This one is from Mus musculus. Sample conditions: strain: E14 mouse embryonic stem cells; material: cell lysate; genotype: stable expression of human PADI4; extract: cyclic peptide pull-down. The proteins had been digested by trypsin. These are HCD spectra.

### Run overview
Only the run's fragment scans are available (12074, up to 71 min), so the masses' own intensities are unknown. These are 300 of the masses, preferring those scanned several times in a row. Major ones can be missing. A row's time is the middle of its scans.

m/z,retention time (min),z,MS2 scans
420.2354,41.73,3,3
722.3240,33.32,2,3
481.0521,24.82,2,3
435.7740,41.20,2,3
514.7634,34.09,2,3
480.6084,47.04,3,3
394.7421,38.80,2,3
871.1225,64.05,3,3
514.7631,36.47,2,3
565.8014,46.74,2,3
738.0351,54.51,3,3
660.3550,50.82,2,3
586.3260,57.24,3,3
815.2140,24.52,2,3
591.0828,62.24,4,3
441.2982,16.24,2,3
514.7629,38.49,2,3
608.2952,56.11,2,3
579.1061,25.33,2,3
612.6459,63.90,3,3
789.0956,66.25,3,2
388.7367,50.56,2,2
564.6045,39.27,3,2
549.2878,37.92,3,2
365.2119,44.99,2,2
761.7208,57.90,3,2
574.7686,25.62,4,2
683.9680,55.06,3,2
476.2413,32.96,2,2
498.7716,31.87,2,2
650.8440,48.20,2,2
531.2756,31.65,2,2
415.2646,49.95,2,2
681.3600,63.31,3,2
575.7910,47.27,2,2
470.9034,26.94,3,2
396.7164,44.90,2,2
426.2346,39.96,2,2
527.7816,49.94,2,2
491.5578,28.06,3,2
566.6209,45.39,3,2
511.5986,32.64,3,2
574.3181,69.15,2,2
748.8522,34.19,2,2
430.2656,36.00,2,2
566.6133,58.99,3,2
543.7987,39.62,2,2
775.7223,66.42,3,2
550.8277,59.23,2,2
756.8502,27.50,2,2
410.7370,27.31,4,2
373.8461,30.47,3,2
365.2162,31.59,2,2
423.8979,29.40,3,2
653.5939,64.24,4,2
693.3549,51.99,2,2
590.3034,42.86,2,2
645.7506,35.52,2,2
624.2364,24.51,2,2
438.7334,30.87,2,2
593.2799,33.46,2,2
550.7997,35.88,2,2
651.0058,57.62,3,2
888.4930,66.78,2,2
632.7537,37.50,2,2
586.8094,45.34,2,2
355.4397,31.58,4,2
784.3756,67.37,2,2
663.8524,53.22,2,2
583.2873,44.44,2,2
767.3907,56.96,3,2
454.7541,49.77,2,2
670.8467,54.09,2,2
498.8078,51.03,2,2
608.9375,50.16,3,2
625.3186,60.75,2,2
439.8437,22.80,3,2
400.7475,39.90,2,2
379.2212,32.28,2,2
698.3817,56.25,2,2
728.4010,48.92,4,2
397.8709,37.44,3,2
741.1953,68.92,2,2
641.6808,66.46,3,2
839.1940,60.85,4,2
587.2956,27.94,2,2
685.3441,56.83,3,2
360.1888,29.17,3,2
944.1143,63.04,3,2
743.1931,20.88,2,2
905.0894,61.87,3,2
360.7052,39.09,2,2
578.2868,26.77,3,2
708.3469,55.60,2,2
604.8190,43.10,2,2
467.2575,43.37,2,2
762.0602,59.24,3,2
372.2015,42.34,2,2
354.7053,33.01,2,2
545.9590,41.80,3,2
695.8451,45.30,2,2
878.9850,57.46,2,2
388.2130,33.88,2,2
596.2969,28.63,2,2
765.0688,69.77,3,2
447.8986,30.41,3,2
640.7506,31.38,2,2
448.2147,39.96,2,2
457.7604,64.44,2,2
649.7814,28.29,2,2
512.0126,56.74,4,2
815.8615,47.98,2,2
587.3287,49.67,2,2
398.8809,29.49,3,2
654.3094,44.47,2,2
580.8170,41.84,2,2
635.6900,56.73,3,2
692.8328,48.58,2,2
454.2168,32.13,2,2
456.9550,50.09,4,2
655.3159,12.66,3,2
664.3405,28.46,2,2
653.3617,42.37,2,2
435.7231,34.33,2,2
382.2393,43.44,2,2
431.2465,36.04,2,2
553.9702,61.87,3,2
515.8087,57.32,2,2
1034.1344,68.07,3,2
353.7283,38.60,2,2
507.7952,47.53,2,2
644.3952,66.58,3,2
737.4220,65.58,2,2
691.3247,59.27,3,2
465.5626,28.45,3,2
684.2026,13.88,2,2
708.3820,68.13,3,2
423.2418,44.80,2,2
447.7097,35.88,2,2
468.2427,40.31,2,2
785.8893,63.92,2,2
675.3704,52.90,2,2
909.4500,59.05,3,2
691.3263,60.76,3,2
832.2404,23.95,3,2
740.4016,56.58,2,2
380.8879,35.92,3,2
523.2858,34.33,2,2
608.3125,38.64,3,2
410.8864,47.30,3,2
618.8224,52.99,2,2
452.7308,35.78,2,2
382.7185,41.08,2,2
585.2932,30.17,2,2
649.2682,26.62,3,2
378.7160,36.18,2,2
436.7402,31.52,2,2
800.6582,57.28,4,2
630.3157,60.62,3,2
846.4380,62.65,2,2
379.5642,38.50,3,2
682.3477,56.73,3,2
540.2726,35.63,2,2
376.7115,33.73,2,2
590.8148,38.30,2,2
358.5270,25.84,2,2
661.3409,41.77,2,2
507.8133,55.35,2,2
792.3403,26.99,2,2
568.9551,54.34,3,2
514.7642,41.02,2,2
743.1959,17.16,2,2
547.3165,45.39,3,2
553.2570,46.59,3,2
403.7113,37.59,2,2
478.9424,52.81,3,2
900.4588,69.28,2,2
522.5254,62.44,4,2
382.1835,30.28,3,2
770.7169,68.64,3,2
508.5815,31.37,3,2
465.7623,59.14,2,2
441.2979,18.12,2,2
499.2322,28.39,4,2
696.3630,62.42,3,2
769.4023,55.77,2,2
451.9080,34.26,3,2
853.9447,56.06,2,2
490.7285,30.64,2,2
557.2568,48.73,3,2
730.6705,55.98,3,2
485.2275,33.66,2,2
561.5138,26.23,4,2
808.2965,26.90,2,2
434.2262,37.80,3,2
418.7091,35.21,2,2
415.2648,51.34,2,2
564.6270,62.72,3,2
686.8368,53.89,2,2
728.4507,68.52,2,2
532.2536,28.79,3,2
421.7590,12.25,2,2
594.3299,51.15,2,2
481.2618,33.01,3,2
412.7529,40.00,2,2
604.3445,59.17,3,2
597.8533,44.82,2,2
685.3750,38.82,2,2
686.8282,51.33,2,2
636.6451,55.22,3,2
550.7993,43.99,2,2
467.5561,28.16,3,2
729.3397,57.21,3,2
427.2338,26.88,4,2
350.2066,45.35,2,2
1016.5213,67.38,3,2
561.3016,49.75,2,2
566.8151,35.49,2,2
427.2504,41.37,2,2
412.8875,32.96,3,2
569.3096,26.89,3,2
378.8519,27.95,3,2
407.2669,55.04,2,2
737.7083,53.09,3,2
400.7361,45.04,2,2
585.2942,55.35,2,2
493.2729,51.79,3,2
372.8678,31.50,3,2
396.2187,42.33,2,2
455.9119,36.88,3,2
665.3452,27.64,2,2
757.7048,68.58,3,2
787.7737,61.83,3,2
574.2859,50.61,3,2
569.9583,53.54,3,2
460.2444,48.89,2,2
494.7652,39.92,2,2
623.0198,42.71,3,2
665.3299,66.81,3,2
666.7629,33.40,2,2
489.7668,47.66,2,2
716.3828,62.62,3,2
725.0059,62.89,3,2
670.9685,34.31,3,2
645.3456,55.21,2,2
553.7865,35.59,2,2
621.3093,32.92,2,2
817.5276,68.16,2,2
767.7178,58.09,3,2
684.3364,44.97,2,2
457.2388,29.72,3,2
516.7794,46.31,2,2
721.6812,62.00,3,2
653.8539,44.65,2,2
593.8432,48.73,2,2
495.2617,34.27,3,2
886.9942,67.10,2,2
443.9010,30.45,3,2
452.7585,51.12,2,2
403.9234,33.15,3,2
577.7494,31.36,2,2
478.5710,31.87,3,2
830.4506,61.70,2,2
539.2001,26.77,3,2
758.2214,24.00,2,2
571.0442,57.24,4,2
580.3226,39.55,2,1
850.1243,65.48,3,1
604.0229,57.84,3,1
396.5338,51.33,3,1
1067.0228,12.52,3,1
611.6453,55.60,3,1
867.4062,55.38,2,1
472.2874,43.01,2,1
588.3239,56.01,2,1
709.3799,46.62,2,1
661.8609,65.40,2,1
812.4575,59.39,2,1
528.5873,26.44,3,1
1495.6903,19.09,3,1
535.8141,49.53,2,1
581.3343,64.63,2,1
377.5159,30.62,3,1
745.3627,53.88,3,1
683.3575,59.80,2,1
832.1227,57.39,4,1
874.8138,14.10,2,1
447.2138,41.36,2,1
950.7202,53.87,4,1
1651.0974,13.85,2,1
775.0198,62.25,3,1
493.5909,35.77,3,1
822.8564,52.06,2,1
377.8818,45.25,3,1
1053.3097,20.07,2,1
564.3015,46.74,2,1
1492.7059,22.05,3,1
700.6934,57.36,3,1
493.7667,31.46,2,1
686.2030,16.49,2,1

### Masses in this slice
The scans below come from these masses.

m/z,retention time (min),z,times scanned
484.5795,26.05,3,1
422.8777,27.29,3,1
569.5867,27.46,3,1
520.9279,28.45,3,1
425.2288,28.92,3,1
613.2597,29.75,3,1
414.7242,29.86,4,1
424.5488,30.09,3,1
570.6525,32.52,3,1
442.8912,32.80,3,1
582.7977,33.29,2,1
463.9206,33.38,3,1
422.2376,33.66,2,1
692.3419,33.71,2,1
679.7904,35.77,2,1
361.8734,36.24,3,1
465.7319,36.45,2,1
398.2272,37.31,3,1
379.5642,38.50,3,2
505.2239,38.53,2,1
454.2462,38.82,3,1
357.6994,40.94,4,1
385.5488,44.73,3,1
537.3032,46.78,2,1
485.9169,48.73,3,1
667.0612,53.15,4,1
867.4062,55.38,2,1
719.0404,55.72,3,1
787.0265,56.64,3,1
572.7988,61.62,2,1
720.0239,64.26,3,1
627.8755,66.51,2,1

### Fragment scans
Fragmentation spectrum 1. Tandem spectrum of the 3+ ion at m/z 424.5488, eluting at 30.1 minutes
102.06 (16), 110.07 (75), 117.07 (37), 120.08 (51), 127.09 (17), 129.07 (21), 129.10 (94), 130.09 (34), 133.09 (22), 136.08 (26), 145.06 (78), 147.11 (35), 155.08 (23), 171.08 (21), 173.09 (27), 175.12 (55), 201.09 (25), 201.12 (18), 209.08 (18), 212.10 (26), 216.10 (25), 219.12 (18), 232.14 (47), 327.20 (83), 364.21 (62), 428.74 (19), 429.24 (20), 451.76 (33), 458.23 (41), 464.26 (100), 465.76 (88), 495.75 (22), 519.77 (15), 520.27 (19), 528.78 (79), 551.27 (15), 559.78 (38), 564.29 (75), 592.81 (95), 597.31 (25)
Rank 1: SGAEAELRPEGR (prob. 0.99)
Identified fragments:
| m/z | ion |
|---|---|
| 102.06 | immonium E |
| 117.07 | a2 |
| 129.07 | GA internal |
| 145.06 | b2 |
| 173.09 | AE-CO internal |
| 175.12 | y1 |
| 201.09 | AE internal |
| 216.10 | b3 |
| 232.14 | y2 |
| 364.21 | y6 2+ |
| 428.74 | y7 2+ |
| 429.24 | y7 2+ isotope |
| 458.23 | y4 |
| 464.26 | y8 2+ |
| 519.77 | y9-H2O 2+ |
| 520.27 | y9-NH3 2+ |
| 528.78 | y9 2+ |
| 564.29 | y10 2+ |
| 592.81 | y11 2+ |
| 597.31 | y5-NH3 |

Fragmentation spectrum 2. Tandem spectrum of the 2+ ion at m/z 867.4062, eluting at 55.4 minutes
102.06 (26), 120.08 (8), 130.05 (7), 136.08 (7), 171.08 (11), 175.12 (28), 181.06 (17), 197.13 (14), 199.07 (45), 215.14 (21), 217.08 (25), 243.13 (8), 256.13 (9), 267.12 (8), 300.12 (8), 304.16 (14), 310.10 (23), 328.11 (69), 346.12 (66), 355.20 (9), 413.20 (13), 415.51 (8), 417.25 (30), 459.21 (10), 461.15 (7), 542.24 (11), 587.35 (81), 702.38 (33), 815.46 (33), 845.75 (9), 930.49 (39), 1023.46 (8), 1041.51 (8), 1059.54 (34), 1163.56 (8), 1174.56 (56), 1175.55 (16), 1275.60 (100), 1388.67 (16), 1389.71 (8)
Rank 1: ESEITDEDIDGILER (prob. 0.99)
Identified fragments:
| m/z | ion |
|---|---|
| 102.06 | a1 |
| 175.12 | y1 |
| 197.13 | IT-H2O internal |
| 199.07 | b2-H2O |
| 215.14 | IT internal |
| 217.08 | b2 |
| 243.13 | EI internal |
| 304.16 | y2 |
| 328.11 | b3-H2O |
| 346.12 | b3 |
| 417.25 | y3 |
| 459.21 | b4 |
| 461.15 | TDED internal |
| 542.24 | b5-H2O |
| 587.35 | y5 |
| 702.38 | y6 |
| 815.46 | y7 |
| 930.49 | y8 |
| 1041.51 | y9-H2O |
| 1059.54 | y9 |
| 1174.56 | y10 |
| 1275.60 | y11 |

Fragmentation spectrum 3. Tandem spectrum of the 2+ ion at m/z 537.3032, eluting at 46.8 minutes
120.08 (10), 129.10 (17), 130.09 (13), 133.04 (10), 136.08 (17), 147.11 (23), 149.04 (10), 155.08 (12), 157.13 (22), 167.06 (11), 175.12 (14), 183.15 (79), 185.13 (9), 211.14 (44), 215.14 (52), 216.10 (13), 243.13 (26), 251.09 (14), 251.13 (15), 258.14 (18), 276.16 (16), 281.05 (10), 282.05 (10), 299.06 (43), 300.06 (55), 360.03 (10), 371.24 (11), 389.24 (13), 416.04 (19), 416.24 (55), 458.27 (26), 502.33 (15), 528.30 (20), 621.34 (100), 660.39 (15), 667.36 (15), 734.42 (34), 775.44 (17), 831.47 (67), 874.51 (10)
Rank 1: QAVC(cam)ILIEK (prob. 0.98)
Identified fragments:
| m/z | ion |
|---|---|
| 129.10 | y1-H2O |
| 130.09 | y1-NH3 |
| 133.04 | immonium C(cam) |
| 147.11 | y1 |
| 258.14 | y2-H2O |
| 276.16 | y2 |
| 389.24 | y3 |
| 502.33 | y4 |
| 528.30 | p-H2O 2+ |
| 667.36 | b6-H2O |
| 775.44 | y6 |
| 874.51 | y7 |
Probable co-eluting peptide: LEPLYSPVR, 2+, precursor 537.30. Ions: y1 175.12, b2 243.13, y3 371.24, y4 458.27, y5 621.34, y6 734.42, y7 831.47

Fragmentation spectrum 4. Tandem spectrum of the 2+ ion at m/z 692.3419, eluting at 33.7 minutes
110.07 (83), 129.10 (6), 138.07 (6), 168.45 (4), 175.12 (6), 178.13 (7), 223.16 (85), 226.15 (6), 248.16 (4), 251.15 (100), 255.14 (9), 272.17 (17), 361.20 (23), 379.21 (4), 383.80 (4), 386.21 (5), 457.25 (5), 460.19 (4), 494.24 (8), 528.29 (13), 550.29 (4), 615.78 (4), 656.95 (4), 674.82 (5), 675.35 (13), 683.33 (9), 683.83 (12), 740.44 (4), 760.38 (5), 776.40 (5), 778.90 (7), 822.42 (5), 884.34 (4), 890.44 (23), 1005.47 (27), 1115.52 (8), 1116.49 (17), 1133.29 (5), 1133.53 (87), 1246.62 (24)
Rank 1: HLQDNTFAANPR (prob. 0.99)
Identified fragments:
| m/z | ion |
|---|---|
| 110.07 | immonium H |
| 175.12 | y1 |
| 223.16 | a2 |
| 251.15 | b2 |
| 255.14 | y2-NH3 |
| 272.17 | y2 |
| 361.20 | b3-H2O |
| 379.21 | b3 |
| 386.21 | y3 |
| 457.25 | y4 |
| 494.24 | b4 |
| 528.29 | y5 |
| 675.35 | y6 |
| 683.33 | p-H2O 2+ |
| 683.83 | p-NH3 2+ |
| 776.40 | y7 |
| 890.44 | y8 |
| 1005.47 | y9 |
| 1115.52 | y10-H2O |
| 1133.53 | y10 |
| 1246.62 | y11 |

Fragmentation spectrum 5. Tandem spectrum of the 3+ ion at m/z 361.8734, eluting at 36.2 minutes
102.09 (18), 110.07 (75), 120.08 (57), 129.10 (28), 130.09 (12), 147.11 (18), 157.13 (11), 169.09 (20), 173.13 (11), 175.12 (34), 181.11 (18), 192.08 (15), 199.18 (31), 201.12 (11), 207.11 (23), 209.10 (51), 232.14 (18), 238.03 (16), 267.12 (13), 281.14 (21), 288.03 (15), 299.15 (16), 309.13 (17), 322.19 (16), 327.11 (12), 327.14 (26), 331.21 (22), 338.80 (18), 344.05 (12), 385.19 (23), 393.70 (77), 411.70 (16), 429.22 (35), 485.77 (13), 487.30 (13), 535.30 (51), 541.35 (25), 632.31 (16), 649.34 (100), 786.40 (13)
Rank 1: ILAHNGFVGR (prob. 0.99)
Identified fragments:
| m/z | ion |
|---|---|
| 110.07 | immonium H |
| 120.08 | immonium F |
| 175.12 | y1 |
| 181.11 | AH-CO internal |
| 199.18 | a2 |
| 209.10 | AH internal |
| 232.14 | y2 |
| 309.13 | HNG internal |
| 322.19 | LAH internal |
| 331.21 | y3 |
| 385.19 | y7-NH3 2+ |
| 393.70 | y7 2+ |
| 429.22 | y8 2+ |
| 485.77 | y9 2+ |
| 535.30 | y5 |
| 632.31 | y6-NH3 |
| 649.34 | y6 |
| 786.40 | y7 |

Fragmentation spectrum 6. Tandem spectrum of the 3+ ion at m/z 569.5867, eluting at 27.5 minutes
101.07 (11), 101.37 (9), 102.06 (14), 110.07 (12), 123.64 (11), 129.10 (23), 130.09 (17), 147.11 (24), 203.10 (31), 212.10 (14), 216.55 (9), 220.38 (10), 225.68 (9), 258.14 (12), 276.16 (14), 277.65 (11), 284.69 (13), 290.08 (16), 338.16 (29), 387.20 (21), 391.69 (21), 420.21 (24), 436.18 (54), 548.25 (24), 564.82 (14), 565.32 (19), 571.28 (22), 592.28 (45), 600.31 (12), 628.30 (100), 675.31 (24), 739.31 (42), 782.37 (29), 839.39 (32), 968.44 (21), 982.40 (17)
Rank 1: TERPSGPGGEM(ox)GVC(cam)EK (prob. 0.99)
Identified fragments:
| m/z | ion |
|---|---|
| 102.06 | immonium E |
| 129.10 | y1-H2O |
| 130.09 | y1-NH3 |
| 147.11 | y1 |
| 203.10 | a2 |
| 212.10 | GPG internal |
| 258.14 | y2-H2O |
| 276.16 | y2 |
| 290.08 | C(cam)E internal |
| 387.20 | b3 |
| 391.69 | b8 2+ |
| 420.21 | b9 2+ |
| 436.18 | y3 |
| 548.25 | p-CH4SO 3+ |
| 571.28 | b5 |
| 592.28 | y5 |
| 628.30 | b6 |
| 675.31 | y6-CH4SO |
| 739.31 | y6 |
| 782.37 | b8 |
| 839.39 | b9 |
| 968.44 | b10 |
| 982.40 | y9 |

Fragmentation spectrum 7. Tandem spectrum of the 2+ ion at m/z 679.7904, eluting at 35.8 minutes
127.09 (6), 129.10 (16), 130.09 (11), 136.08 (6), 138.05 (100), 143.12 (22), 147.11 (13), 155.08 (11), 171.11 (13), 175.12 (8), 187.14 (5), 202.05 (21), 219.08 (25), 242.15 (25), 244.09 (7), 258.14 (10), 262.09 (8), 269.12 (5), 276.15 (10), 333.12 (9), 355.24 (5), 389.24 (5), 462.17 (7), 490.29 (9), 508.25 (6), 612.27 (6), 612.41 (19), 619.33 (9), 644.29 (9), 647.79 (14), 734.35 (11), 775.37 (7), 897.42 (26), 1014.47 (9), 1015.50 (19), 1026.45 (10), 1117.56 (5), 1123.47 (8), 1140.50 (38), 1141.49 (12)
Rank 1: AM(ox)NEYDETLEK (prob. 0.99)
Identified fragments:
| m/z | ion |
|---|---|
| 129.10 | y1-H2O |
| 130.09 | y1-NH3 |
| 136.08 | immonium Y |
| 147.11 | y1 |
| 155.08 | b2-CH4SO |
| 219.08 | b2 |
| 258.14 | y2-H2O |
| 269.12 | b3-CH4SO |
| 276.15 | y2 |
| 333.12 | b3 |
| 389.24 | y3 |
| 462.17 | b4 |
| 490.29 | y4 |
| 619.33 | y5 |
| 647.79 | p-CH4SO 2+ |
| 734.35 | y6 |
| 897.42 | y7 |
| 1123.47 | y9-NH3 |
| 1140.50 | y9 |

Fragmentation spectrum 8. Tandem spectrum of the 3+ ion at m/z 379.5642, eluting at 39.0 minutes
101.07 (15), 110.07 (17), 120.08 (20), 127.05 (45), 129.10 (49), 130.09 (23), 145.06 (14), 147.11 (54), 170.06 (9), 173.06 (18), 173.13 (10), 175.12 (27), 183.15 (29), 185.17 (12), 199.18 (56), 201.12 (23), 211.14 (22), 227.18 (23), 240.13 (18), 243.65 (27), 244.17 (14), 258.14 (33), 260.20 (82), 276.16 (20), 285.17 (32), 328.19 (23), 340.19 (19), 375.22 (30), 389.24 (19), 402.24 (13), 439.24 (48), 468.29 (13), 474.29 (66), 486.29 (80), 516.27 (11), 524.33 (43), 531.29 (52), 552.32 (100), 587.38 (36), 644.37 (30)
Rank 1: RQPGLVPLEK (prob. 0.99)
Identified fragments:
| m/z | ion |
|---|---|
| 101.07 | immonium Q |
| 129.10 | y1-H2O |
| 130.09 | y1-NH3 |
| 147.11 | y1 |
| 243.65 | y4 2+ |
| 258.14 | y2-H2O |
| 276.16 | y2 |
| 285.17 | b2 |
| 340.19 | PLE internal |
| 389.24 | y3 |
| 439.24 | b4 |
| 486.29 | y4 |
| 524.33 | a5 |
| 552.32 | b5 |

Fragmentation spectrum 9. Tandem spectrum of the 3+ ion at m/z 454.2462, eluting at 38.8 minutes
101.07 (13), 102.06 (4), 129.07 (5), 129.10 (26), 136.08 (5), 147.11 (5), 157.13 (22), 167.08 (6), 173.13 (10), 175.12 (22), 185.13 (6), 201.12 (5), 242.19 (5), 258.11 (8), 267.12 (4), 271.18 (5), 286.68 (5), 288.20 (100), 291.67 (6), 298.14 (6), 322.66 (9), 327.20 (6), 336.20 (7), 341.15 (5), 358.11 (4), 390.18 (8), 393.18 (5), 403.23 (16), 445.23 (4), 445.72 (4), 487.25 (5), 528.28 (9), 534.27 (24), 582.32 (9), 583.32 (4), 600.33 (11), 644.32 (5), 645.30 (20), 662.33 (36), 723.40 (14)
Rank 1: LKQETVQMDIR (prob. 0.99)
Identified fragments:
| m/z | ion |
|---|---|
| 101.07 | immonium Q |
| 102.06 | immonium E |
| 173.13 | TV-CO internal |
| 175.12 | y1 |
| 201.12 | TV internal |
| 242.19 | b2 |
| 258.11 | QE internal |
| 271.18 | y2-NH3 |
| 288.20 | y2 |
| 291.67 | b5-H2O 2+ |
| 322.66 | y5-H2O 2+ |
| 403.23 | y3 |
| 487.25 | KQET internal |
| 534.27 | y4 |
| 582.32 | b5-H2O |
| 600.33 | b5 |
| 644.32 | y5-H2O |
| 645.30 | y5-NH3 |
| 662.33 | y5 |

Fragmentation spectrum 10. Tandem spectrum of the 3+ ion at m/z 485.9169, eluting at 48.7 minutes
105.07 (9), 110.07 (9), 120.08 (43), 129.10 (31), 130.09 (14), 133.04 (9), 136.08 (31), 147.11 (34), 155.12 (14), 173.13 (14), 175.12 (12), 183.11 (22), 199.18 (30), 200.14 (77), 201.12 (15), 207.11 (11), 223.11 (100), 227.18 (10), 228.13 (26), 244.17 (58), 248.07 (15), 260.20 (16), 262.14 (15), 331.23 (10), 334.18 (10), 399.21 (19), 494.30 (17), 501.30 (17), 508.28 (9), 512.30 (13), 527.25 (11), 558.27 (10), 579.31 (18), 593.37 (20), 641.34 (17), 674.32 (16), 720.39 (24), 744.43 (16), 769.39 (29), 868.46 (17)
Rank 1: NLLSC(cam)VQEIHSR (prob. 0.99)
Identified fragments:
| m/z | ion |
|---|---|
| 110.07 | immonium H |
| 133.04 | immonium C(cam) |
| 175.12 | y1 |
| 200.14 | a2 |
| 228.13 | b2 |
| 399.21 | y3 |
| 512.30 | y4 |
| 558.27 | y9 2+ |
| 641.34 | y5 |
| 769.39 | y6 |
| 868.46 | y7 |

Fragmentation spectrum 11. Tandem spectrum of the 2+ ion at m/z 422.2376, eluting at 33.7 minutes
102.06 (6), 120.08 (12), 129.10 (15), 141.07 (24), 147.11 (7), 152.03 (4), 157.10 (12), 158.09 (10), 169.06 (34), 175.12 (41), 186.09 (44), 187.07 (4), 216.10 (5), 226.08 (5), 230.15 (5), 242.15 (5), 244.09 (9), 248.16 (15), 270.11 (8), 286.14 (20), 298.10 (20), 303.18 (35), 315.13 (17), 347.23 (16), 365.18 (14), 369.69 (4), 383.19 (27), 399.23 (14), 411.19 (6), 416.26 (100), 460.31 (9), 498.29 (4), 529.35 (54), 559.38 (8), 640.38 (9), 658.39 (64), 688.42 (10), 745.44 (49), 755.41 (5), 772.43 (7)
Rank 1: ANELLQR (prob. 0.50); else ANEILQR (prob. 0.50)
Mass alone cannot separate the I and L versions.
Identified fragments, taking the likeliest candidate:
| m/z | ion |
|---|---|
| 102.06 | immonium E |
| 158.09 | a2 |
| 169.06 | b2-NH3 |
| 175.12 | y1 |
| 186.09 | b2 |
| 216.10 | NE-CO internal |
| 226.08 | NE-H2O internal |
| 242.15 | LQ internal |
| 244.09 | NE internal |
| 298.10 | b3-NH3 |
| 303.18 | y2 |
| 315.13 | b3 |
| 411.19 | b4-NH3 |
| 416.26 | y3 |
| 529.35 | y4 |
| 640.38 | y5-H2O |
| 658.39 | y5 |
| 755.41 | y6-NH3 |
| 772.43 | y6 |

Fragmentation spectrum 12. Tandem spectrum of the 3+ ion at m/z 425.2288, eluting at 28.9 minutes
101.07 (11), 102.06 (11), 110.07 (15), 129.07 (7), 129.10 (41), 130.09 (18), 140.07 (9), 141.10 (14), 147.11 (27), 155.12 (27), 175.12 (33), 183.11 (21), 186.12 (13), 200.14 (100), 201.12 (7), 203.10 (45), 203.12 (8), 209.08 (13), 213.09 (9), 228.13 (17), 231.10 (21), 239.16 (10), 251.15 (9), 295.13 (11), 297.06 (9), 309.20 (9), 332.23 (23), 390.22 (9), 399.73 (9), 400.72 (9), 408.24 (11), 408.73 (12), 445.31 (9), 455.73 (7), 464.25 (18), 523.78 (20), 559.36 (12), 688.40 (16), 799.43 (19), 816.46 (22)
Rank 1: NITEQENLGKK (prob. 0.99)
Identified fragments:
| m/z | ion |
|---|---|
| 101.07 | immonium Q |
| 102.06 | immonium E |
| 129.10 | y1-H2O |
| 130.09 | y1-NH3 |
| 147.11 | y1 |
| 186.12 | GK internal |
| 200.14 | a2 |
| 203.10 | TE-CO internal |
| 213.09 | TE-H2O internal |
| 228.13 | b2 |
| 231.10 | TE internal |
| 332.23 | y3 |
| 399.73 | y7-H2O 2+ |
| 408.73 | y7 2+ |
| 445.31 | y4 |
| 464.25 | y8-H2O 2+ |
| 523.78 | y9 2+ |
| 559.36 | y5 |
| 688.40 | y6 |
| 799.43 | y7-NH3 |
| 816.46 | y7 |

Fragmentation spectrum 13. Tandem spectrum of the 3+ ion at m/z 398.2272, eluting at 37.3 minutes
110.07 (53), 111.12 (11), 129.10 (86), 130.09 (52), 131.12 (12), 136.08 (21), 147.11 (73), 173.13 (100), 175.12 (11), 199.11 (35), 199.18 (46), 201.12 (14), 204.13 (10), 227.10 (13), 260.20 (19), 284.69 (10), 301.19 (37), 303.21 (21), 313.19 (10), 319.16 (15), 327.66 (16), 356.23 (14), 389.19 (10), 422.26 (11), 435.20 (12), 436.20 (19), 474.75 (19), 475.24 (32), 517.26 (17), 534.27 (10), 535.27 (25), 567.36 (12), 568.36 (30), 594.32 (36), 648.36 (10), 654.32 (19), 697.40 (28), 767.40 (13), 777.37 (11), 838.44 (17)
Rank 1: LLQALHTDGPK (prob. 0.99)
Identified fragments:
| m/z | ion |
|---|---|
| 110.07 | immonium H |
| 129.10 | y1-H2O |
| 130.09 | y1-NH3 |
| 147.11 | y1 |
| 199.18 | a2 |
| 301.19 | y3 |
| 313.19 | LQA internal |
| 327.66 | y6 2+ |
| 474.75 | y9-H2O 2+ |
| 475.24 | y9-NH3 2+ |
| 517.26 | y5 |
| 654.32 | y6 |
| 767.40 | y7 |
| 838.44 | y8 |

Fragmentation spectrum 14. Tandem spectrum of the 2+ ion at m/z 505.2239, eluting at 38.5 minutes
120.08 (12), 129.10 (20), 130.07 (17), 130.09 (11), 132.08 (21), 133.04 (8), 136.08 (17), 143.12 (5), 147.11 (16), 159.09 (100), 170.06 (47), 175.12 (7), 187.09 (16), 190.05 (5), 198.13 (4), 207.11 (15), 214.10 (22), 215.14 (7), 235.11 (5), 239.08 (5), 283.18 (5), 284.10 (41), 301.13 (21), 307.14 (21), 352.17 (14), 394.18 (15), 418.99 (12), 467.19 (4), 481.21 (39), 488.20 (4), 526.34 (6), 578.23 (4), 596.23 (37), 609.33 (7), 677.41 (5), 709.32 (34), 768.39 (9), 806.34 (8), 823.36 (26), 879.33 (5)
Rank 1: WNIDSSC(cam)K (prob. 0.99)
Identified fragments:
| m/z | ion |
|---|---|
| 129.10 | y1-H2O |
| 130.09 | y1-NH3 |
| 133.04 | immonium C(cam) |
| 147.11 | y1 |
| 159.09 | immonium W |
| 284.10 | b2-NH3 |
| 301.13 | b2 |
| 307.14 | y2 |
| 394.18 | y3 |
| 481.21 | y4 |
| 578.23 | y5-H2O |
| 596.23 | y5 |
| 709.32 | y6 |
| 806.34 | y7-NH3 |
| 823.36 | y7 |

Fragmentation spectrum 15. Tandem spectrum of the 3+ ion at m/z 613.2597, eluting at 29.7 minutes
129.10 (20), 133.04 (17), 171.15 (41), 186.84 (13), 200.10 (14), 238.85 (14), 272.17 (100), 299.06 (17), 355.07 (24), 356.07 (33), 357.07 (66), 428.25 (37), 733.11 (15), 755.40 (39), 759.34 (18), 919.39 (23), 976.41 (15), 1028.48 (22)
Rank 1: KEDGDTIC(cam)SGPGM(ox)SDPR (prob. 0.60)
Identified fragments:
| m/z | ion |
|---|---|
| 133.04 | immonium C(cam) |
| 272.17 | y2 |
| 759.34 | b7 |
| 919.39 | b8 |

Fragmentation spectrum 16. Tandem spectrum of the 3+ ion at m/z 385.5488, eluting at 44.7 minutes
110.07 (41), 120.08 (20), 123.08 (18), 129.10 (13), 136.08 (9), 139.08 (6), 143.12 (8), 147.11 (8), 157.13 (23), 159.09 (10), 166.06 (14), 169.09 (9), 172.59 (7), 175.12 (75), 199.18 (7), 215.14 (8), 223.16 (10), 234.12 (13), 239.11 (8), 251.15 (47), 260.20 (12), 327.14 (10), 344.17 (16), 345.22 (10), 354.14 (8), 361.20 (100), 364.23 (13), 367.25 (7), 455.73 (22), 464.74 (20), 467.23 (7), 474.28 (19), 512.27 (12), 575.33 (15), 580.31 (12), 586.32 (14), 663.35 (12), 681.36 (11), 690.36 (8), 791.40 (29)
Rank 1: ILHTDTIWR (prob. 0.99)
Identified fragments:
| m/z | ion |
|---|---|
| 110.07 | immonium H |
| 159.09 | immonium W |
| 172.59 | y2-NH3 2+ |
| 175.12 | y1 |
| 199.18 | a2 |
| 215.14 | TI internal |
| 223.16 | LH-CO internal |
| 239.11 | HT internal |
| 251.15 | LH internal |
| 344.17 | y2-NH3 |
| 354.14 | HTD internal |
| 361.20 | y2 |
| 364.23 | b3 |
| 455.73 | y7-H2O 2+ |
| 464.74 | y7 2+ |
| 467.23 | LHTD internal |
| 474.28 | y3 |
| 512.27 | y8-H2O 2+ |
| 575.33 | y4 |
| 580.31 | b5 |
| 663.35 | b6-H2O |
| 681.36 | b6 |
| 690.36 | y5 |
| 791.40 | y6 |

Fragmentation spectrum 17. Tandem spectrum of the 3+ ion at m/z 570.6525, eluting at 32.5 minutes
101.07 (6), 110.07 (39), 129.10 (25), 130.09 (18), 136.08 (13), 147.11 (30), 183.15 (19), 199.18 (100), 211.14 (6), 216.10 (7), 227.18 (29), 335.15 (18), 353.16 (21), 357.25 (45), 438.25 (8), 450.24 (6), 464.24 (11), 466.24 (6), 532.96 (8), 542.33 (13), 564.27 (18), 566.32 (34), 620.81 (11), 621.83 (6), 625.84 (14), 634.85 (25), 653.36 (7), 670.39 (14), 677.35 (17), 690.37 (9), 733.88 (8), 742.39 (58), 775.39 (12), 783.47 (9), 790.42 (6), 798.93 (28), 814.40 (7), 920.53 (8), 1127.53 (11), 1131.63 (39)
Rank 1: ILSQHPNHLQGQPIK (prob. 0.99)
Identified fragments:
| m/z | ion |
|---|---|
| 101.07 | immonium Q |
| 110.07 | immonium H |
| 129.10 | y1-H2O |
| 130.09 | y1-NH3 |
| 147.11 | y1 |
| 183.15 | PI-CO internal |
| 199.18 | a2 |
| 211.14 | PI internal |
| 216.10 | SQ internal |
| 227.18 | b2 |
| 335.15 | SQH-H2O internal |
| 353.16 | SQH internal |
| 357.25 | y3 |
| 464.24 | b8 2+ |
| 466.24 | LSQH internal |
| 532.96 | y14 3+ |
| 542.33 | y5 |
| 566.32 | y10 2+ |
| 634.85 | y11 2+ |
| 653.36 | y6-NH3 |
| 670.39 | y6 |
| 677.35 | b12 2+ |
| 690.37 | y12-NH3 2+ |
| 733.88 | y13-NH3 2+ |
| 742.39 | y13 2+ |
| 783.47 | y7 |
| 790.42 | b7 |
| 798.93 | y14 2+ |
| 920.53 | y8 |
| 1131.63 | y10 |

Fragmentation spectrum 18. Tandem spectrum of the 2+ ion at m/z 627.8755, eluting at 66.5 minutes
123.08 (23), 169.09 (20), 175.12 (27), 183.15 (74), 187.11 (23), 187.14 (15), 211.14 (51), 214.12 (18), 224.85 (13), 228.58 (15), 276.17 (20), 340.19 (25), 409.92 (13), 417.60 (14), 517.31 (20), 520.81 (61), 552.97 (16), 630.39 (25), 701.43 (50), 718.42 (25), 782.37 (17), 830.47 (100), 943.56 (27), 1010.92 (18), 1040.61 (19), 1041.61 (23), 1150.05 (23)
Rank 1: LTPLEALLQTR (prob. 0.99)
Identified fragments:
| m/z | ion |
|---|---|
| 175.12 | y1 |
| 183.15 | PL-CO internal |
| 187.14 | a2 |
| 211.14 | PL internal |
| 276.17 | y2 |
| 340.19 | PLE internal |
| 517.31 | y4 |
| 520.81 | y9 2+ |
| 630.39 | y5 |
| 701.43 | y6 |
| 830.47 | y7 |
| 943.56 | y8 |
| 1040.61 | y9 |
| 1041.61 | y9 isotope |

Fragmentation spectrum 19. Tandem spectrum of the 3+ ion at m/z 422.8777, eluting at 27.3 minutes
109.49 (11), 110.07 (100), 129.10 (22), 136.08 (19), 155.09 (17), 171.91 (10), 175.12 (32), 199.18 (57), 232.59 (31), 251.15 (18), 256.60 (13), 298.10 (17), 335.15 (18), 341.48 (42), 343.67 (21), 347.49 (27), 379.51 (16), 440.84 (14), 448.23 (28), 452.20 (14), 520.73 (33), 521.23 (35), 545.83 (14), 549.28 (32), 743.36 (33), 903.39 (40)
Rank 1: LLHC(cam)GHTIC(cam)R (prob. 0.99)
Identified fragments:
| m/z | ion |
|---|---|
| 110.07 | immonium H |
| 175.12 | y1 |
| 199.18 | a2 |
| 251.15 | LH internal |
| 298.10 | HC(cam) internal |
| 335.15 | y2 |
| 343.67 | y5 2+ |
| 347.49 | y8 3+ |
| 448.23 | y3 |
| 452.20 | y7 2+ |
| 520.73 | y8 2+ |
| 521.23 | y8 2+ isotope |
| 549.28 | y4 |
| 743.36 | y6 |
| 903.39 | y7 |

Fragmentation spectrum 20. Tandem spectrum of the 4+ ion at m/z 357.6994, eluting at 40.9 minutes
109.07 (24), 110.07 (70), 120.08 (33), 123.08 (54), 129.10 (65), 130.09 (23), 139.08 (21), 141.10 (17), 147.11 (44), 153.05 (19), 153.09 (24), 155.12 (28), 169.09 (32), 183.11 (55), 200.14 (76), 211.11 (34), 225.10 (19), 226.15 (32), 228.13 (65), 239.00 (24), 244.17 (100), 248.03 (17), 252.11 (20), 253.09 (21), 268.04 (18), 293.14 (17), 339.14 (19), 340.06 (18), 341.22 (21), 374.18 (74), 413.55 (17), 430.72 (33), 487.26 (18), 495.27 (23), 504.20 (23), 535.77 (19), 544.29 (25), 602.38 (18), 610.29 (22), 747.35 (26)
Rank 1: INLNLIHDHNPK (prob. 0.99)
Identified fragments:
| m/z | ion |
|---|---|
| 110.07 | immonium H |
| 129.10 | y1-H2O |
| 130.09 | y1-NH3 |
| 147.11 | y1 |
| 200.14 | a2 |
| 211.11 | b2-NH3 |
| 226.15 | y2-H2O |
| 228.13 | b2 |
| 244.17 | y2 |
| 252.11 | HN internal |
| 341.22 | b3 |
| 374.18 | y6 2+ |
| 430.72 | y7 2+ |
| 487.26 | y8 2+ |
| 495.27 | y4 |
| 504.20 | HDHN internal |
| 535.77 | y9-NH3 2+ |
| 544.29 | y9 2+ |
| 610.29 | y5 |
| 747.35 | y6 |

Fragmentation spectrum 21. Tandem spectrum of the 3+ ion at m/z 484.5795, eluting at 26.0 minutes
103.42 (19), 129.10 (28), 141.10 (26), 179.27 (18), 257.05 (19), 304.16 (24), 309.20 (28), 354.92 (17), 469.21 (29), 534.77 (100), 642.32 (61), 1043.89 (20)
Rank 1: APSQPPSPTREER (prob. 0.90)
Identified fragments:
| m/z | ion |
|---|---|
| 141.10 | a2 |
| 304.16 | y2 |
| 534.77 | y9 2+ |
| 642.32 | y11 2+ |

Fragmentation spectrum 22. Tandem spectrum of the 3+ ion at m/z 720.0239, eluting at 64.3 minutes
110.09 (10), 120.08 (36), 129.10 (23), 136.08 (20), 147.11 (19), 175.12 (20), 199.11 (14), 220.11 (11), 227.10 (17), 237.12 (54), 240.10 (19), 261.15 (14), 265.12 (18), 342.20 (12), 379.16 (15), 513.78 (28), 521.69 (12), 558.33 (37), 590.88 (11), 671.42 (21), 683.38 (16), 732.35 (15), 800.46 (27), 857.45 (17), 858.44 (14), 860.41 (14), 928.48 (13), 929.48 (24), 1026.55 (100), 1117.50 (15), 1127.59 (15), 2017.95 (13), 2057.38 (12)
Rank 1: TYNISAM(ox)SFTPEELAQALR (prob. 0.90)
Identified fragments:
| m/z | ion |
|---|---|
| 120.08 | immonium F |
| 136.08 | immonium Y |
| 175.12 | y1 |
| 199.11 | TP internal |
| 227.10 | PE internal |
| 237.12 | a2 |
| 265.12 | b2 |
| 379.16 | b3 |
| 513.78 | y9 2+ |
| 558.33 | y5 |
| 671.42 | y6 |
| 800.46 | y7 |
| 1026.55 | y9 |
| 1127.59 | y10 |

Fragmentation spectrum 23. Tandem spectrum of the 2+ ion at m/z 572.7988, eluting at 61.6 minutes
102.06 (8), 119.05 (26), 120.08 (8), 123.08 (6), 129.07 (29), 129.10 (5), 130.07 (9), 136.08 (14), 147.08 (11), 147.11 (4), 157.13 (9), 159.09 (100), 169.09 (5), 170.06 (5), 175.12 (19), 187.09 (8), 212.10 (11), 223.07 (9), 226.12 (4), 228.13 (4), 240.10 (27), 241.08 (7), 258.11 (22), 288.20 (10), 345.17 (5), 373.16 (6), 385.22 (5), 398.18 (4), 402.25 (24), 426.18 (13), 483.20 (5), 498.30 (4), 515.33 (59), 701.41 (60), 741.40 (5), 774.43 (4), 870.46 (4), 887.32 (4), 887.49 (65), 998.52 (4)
Rank 1: EQWWLNLR (prob. 0.99)
Identified fragments:
| m/z | ion |
|---|---|
| 102.06 | a1 |
| 159.09 | immonium W |
| 175.12 | y1 |
| 228.13 | LN internal |
| 240.10 | b2-H2O |
| 241.08 | b2-NH3 |
| 258.11 | b2 |
| 288.20 | y2 |
| 345.17 | WW-CO internal |
| 373.16 | WW internal |
| 385.22 | y3-NH3 |
| 402.25 | y3 |
| 426.18 | b3-H2O |
| 498.30 | y4-NH3 |
| 515.33 | y4 |
| 701.41 | y5 |
| 870.46 | y6-NH3 |
| 887.49 | y6 |
| 998.52 | y7-NH3 |

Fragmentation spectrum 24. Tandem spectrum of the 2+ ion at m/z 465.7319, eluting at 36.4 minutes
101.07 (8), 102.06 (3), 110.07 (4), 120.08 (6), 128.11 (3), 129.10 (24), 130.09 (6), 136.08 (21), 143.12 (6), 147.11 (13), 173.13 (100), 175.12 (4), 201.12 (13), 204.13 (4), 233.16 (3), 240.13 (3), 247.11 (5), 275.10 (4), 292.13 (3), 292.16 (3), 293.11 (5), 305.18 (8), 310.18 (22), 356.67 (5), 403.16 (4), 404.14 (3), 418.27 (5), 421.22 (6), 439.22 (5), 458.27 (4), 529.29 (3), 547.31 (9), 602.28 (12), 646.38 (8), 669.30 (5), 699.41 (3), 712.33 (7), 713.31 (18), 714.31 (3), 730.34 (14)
Rank 1: SLQYEYK (prob. 0.99)
Identified fragments:
| m/z | ion |
|---|---|
| 101.07 | immonium Q |
| 102.06 | immonium E |
| 129.10 | y1-H2O |
| 130.09 | y1-NH3 |
| 136.08 | immonium Y |
| 147.11 | y1 |
| 173.13 | a2 |
| 201.12 | b2 |
| 275.10 | YE-H2O internal |
| 292.13 | QY internal |
| 293.11 | YE internal |
| 310.18 | y2 |
| 356.67 | y5-H2O 2+ |
| 439.22 | y3 |
| 602.28 | y4 |
| 712.33 | y5-H2O |
| 713.31 | y5-NH3 |
| 730.34 | y5 |

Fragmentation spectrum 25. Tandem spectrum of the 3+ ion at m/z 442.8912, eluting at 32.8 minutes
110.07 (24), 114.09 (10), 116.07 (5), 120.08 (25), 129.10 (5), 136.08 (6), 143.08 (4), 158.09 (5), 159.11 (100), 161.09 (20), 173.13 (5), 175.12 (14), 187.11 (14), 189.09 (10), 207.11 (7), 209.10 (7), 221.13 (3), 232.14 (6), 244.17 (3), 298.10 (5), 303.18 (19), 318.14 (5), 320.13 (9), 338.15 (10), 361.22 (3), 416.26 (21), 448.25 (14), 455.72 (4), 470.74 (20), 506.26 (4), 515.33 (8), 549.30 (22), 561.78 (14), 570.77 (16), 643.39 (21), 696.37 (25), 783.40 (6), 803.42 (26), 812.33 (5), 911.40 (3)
Rank 1: SVEAHC(cam)GAVLAGR (prob. 0.99)
Identified fragments:
| m/z | ion |
|---|---|
| 110.07 | immonium H |
| 158.09 | y1-NH3 |
| 159.11 | a2 |
| 175.12 | y1 |
| 187.11 | b2 |
| 209.10 | AH internal |
| 232.14 | y2 |
| 298.10 | HC(cam) internal |
| 303.18 | y3 |
| 320.13 | EAH-H2O internal |
| 338.15 | EAH internal |
| 416.26 | y4 |
| 470.74 | y9 2+ |
| 506.26 | y10 2+ |
| 515.33 | y5 |
| 561.78 | y11-H2O 2+ |
| 643.39 | y7 |
| 803.42 | y8 |
| 812.33 | b8 |
| 911.40 | b9 |

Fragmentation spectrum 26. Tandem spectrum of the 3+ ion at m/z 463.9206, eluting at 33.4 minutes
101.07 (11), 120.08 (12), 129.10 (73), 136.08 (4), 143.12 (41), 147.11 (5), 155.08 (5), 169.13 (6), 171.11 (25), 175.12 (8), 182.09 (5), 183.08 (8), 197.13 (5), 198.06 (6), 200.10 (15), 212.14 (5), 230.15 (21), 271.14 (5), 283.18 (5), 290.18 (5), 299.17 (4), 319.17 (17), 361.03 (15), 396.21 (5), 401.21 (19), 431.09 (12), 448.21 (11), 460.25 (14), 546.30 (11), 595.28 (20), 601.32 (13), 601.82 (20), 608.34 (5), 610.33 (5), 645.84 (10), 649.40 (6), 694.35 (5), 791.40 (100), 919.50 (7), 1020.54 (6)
Rank 1: AGAAAPTPPAPELAR (prob. 0.45); else AVTEMNGRIVATK (prob. 0.05)
More than one peptide fits the precursor and some of the fragments.
Identified fragments, taking the likeliest candidate:
| m/z | ion |
|---|---|
| 101.07 | a2 |
| 175.12 | y1 |
| 182.09 | b3-H2O |
| 200.10 | b3 |
| 271.14 | b4 |

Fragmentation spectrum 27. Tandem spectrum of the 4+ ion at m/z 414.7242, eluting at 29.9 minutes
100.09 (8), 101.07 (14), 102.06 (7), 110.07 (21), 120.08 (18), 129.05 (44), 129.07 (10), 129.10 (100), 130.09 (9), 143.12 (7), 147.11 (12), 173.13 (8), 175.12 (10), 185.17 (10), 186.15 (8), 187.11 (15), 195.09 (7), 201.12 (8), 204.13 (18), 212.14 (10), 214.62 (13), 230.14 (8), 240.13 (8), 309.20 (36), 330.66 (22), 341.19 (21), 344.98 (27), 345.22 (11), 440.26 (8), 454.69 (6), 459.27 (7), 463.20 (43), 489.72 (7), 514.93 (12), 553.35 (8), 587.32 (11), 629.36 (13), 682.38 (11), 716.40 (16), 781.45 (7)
Rank 1: IKEC(cam)SEKVELVHGK (prob. 0.99)
Identified fragments:
| m/z | ion |
|---|---|
| 102.06 | immonium E |
| 110.07 | immonium H |
| 129.10 | y1-H2O |
| 130.09 | y1-NH3 |
| 147.11 | y1 |
| 187.11 | y2-NH3 |
| 204.13 | y2 |
| 341.19 | y3 |
| 440.26 | y4 |
| 514.93 | y13 3+ |
| 553.35 | y5 |
| 682.38 | y6 |
| 781.45 | y7 |

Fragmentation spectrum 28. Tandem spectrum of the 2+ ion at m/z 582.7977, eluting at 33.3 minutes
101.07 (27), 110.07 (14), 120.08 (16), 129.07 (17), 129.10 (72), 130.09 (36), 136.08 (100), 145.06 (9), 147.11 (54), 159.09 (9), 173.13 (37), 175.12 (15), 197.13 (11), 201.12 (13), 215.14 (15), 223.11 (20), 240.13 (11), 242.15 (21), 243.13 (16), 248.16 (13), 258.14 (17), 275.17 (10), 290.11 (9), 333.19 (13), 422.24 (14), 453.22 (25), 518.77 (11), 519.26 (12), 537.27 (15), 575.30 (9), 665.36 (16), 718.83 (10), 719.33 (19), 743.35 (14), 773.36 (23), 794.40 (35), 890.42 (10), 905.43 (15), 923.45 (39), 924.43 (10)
Rank 1: GALEEKDFQK (prob. 0.99)
Identified fragments:
| m/z | ion |
|---|---|
| 101.07 | a2 |
| 120.08 | immonium F |
| 129.07 | b2 |
| 129.10 | y1-H2O |
| 130.09 | y1-NH3 |
| 147.11 | y1 |
| 215.14 | LE-CO internal |
| 242.15 | b3 |
| 243.13 | LE internal |
| 258.14 | y2-NH3 |
| 275.17 | y2 |
| 422.24 | y3 |
| 453.22 | y7-H2O 2+ |
| 518.77 | y8 2+ |
| 519.26 | y4-H2O |
| 537.27 | y4 |
| 665.36 | y5 |
| 743.35 | b7 |
| 794.40 | y6 |
| 890.42 | b8 |
| 905.43 | y7-H2O |
| 923.45 | y7 |

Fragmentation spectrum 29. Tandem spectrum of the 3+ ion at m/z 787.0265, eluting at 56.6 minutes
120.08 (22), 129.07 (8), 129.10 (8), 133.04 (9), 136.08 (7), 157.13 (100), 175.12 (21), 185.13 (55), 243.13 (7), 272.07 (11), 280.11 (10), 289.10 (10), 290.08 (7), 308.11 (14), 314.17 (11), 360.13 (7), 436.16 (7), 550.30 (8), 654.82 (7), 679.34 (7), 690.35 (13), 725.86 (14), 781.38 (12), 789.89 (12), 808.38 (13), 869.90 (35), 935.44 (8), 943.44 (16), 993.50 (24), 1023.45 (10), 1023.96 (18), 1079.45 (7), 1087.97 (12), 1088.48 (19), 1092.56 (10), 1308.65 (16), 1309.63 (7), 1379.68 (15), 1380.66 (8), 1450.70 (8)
Rank 1: ALEC(cam)FC(cam)QAASEVGKEEFLDR (prob. 0.99)
Identified fragments:
| m/z | ion |
|---|---|
| 120.08 | immonium F |
| 133.04 | immonium C(cam) |
| 157.13 | a2 |
| 175.12 | y1 |
| 185.13 | b2 |
| 243.13 | LE internal |
| 272.07 | EC(cam)-H2O internal |
| 280.11 | C(cam)F-CO internal |
| 289.10 | C(cam)Q internal |
| 290.08 | EC(cam) internal |
| 308.11 | C(cam)F internal |
| 314.17 | b3 |
| 360.13 | C(cam)QA internal |
| 436.16 | FC(cam)Q internal |
| 550.30 | y4 |
| 654.82 | y11 2+ |
| 679.34 | y5 |
| 690.35 | y12 2+ |
| 725.86 | y13 2+ |
| 781.38 | y14-NH3 2+ |
| 789.89 | y14 2+ |
| 808.38 | y6 |
| 869.90 | y15 2+ |
| 943.44 | y16 2+ |
| 993.50 | y8 |
| 1023.45 | y17 2+ |
| 1023.96 | y17 2+ isotope |
| 1079.45 | y18-NH3 2+ |
| 1087.97 | y18 2+ |
| 1088.48 | y18 2+ isotope |
| 1092.56 | y9 |
| 1308.65 | y11 |
| 1379.68 | y12 |
| 1450.70 | y13 |

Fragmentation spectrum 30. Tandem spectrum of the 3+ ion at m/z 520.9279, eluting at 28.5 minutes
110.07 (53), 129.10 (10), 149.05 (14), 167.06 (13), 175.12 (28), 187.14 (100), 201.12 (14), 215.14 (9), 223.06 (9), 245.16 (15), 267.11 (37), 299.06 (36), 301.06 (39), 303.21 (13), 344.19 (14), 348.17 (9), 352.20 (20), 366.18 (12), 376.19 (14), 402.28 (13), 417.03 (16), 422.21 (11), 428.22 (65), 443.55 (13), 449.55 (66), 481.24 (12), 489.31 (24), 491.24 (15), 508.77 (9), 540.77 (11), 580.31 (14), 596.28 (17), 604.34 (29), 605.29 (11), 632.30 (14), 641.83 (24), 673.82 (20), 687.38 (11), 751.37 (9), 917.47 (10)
Rank 1: TIHEVTEM(ox)DSVKR (prob. 0.99)
Identified fragments:
| m/z | ion |
|---|---|
| 110.07 | immonium H |
| 175.12 | y1 |
| 187.14 | a2 |
| 201.12 | VT internal |
| 215.14 | b2 |
| 245.16 | y4 2+ |
| 267.11 | HE internal |
| 303.21 | y2 |
| 344.19 | y6-CH4SO 2+ |
| 348.17 | HEV-H2O internal |
| 352.20 | b3 |
| 366.18 | HEV internal |
| 376.19 | y6 2+ |
| 402.28 | y3 |
| 449.55 | y11 3+ |
| 481.24 | b4 |
| 489.31 | y4 |
| 491.24 | y8 2+ |
| 508.77 | y9-CH4SO 2+ |
| 540.77 | y9 2+ |
| 580.31 | b5 |
| 604.34 | y5 |
| 605.29 | y10 2+ |
| 641.83 | y11-CH4SO 2+ |
| 673.82 | y11 2+ |
| 687.38 | y6-CH4SO |
| 751.37 | y6 |
| 917.47 | y8-CH4SO |

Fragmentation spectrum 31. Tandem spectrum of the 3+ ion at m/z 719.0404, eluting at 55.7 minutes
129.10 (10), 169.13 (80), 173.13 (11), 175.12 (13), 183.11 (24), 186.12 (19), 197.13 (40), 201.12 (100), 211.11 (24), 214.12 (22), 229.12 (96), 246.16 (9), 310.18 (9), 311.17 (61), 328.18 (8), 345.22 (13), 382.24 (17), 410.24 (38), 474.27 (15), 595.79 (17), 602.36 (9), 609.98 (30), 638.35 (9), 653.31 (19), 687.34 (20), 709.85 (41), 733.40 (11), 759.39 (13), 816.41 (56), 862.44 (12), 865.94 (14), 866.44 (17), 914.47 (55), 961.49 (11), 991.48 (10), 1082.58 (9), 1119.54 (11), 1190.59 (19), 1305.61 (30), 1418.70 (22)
Rank 1: EVVPVNVLDAQEEMKEVAR (prob. 0.99)
Identified fragments:
| m/z | ion |
|---|---|
| 169.13 | VP-CO internal |
| 175.12 | y1 |
| 186.12 | VN-CO internal |
| 197.13 | VP internal |
| 201.12 | a2 |
| 211.11 | b2-H2O |
| 214.12 | VN internal |
| 229.12 | b2 |
| 246.16 | y2 |
| 310.18 | b3-H2O |
| 311.17 | PVN internal |
| 328.18 | b3 |
| 345.22 | y3 |
| 410.24 | VPVN internal |
| 474.27 | y4 |
| 595.79 | y10 2+ |
| 602.36 | y5 |
| 609.98 | y16 3+ |
| 638.35 | b6 |
| 653.31 | y11 2+ |
| 709.85 | y12 2+ |
| 733.40 | y6 |
| 759.39 | y13 2+ |
| 816.41 | y14 2+ |
| 862.44 | y7 |
| 865.94 | y15 2+ |
| 866.44 | y15 2+ isotope |
| 914.47 | y16 2+ |
| 991.48 | y8 |
| 1119.54 | y9 |
| 1190.59 | y10 |
| 1305.61 | y11 |
| 1418.70 | y12 |

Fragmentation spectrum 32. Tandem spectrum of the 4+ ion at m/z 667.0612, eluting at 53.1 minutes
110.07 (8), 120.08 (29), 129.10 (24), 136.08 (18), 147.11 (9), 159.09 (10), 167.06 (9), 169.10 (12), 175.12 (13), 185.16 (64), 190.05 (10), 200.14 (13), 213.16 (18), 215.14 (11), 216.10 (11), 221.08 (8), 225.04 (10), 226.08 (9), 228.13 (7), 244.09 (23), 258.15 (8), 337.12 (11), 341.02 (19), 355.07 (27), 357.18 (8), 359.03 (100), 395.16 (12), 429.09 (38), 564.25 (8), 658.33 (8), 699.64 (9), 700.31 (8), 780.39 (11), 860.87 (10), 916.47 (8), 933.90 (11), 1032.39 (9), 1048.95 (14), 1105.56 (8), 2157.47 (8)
Rank 1: unassigned

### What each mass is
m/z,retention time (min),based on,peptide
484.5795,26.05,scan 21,APSQPPSPTREER
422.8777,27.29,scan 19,LLHC(cam)GHTIC(cam)R
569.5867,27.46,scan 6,TERPSGPGGEM(ox)GVC(cam)EK
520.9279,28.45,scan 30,TIHEVTEM(ox)DSVKR
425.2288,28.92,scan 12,NITEQENLGKK
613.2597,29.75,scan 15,KEDGDTIC(cam)SGPGM(ox)SDPR (uncertain)
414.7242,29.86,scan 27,IKEC(cam)SEKVELVHGK
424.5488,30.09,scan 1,SGAEAELRPEGR
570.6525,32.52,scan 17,ILSQHPNHLQGQPIK
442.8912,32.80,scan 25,SVEAHC(cam)GAVLAGR
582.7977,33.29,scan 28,GALEEKDFQK
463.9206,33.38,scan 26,AGAAAPTPPAPELAR (only a guess)
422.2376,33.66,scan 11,ANELLQR (I or L uncertain)
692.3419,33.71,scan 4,HLQDNTFAANPR
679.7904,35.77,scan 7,AM(ox)NEYDETLEK
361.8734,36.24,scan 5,ILAHNGFVGR
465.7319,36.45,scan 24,SLQYEYK
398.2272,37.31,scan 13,LLQALHTDGPK
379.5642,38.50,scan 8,RQPGLVPLEK
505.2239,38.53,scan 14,WNIDSSC(cam)K
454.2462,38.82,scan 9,LKQETVQMDIR
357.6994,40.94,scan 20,INLNLIHDHNPK
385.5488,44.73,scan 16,ILHTDTIWR
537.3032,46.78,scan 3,QAVC(cam)ILIEK
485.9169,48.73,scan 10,NLLSC(cam)VQEIHSR
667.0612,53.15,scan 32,unassigned
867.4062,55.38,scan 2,ESEITDEDIDGILER
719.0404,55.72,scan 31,EVVPVNVLDAQEEMKEVAR
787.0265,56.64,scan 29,ALEC(cam)FC(cam)QAASEVGKEEFLDR
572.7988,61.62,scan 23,EQWWLNLR
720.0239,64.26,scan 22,TYNISAM(ox)SFTPEELAQALR
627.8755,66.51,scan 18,LTPLEALLQTR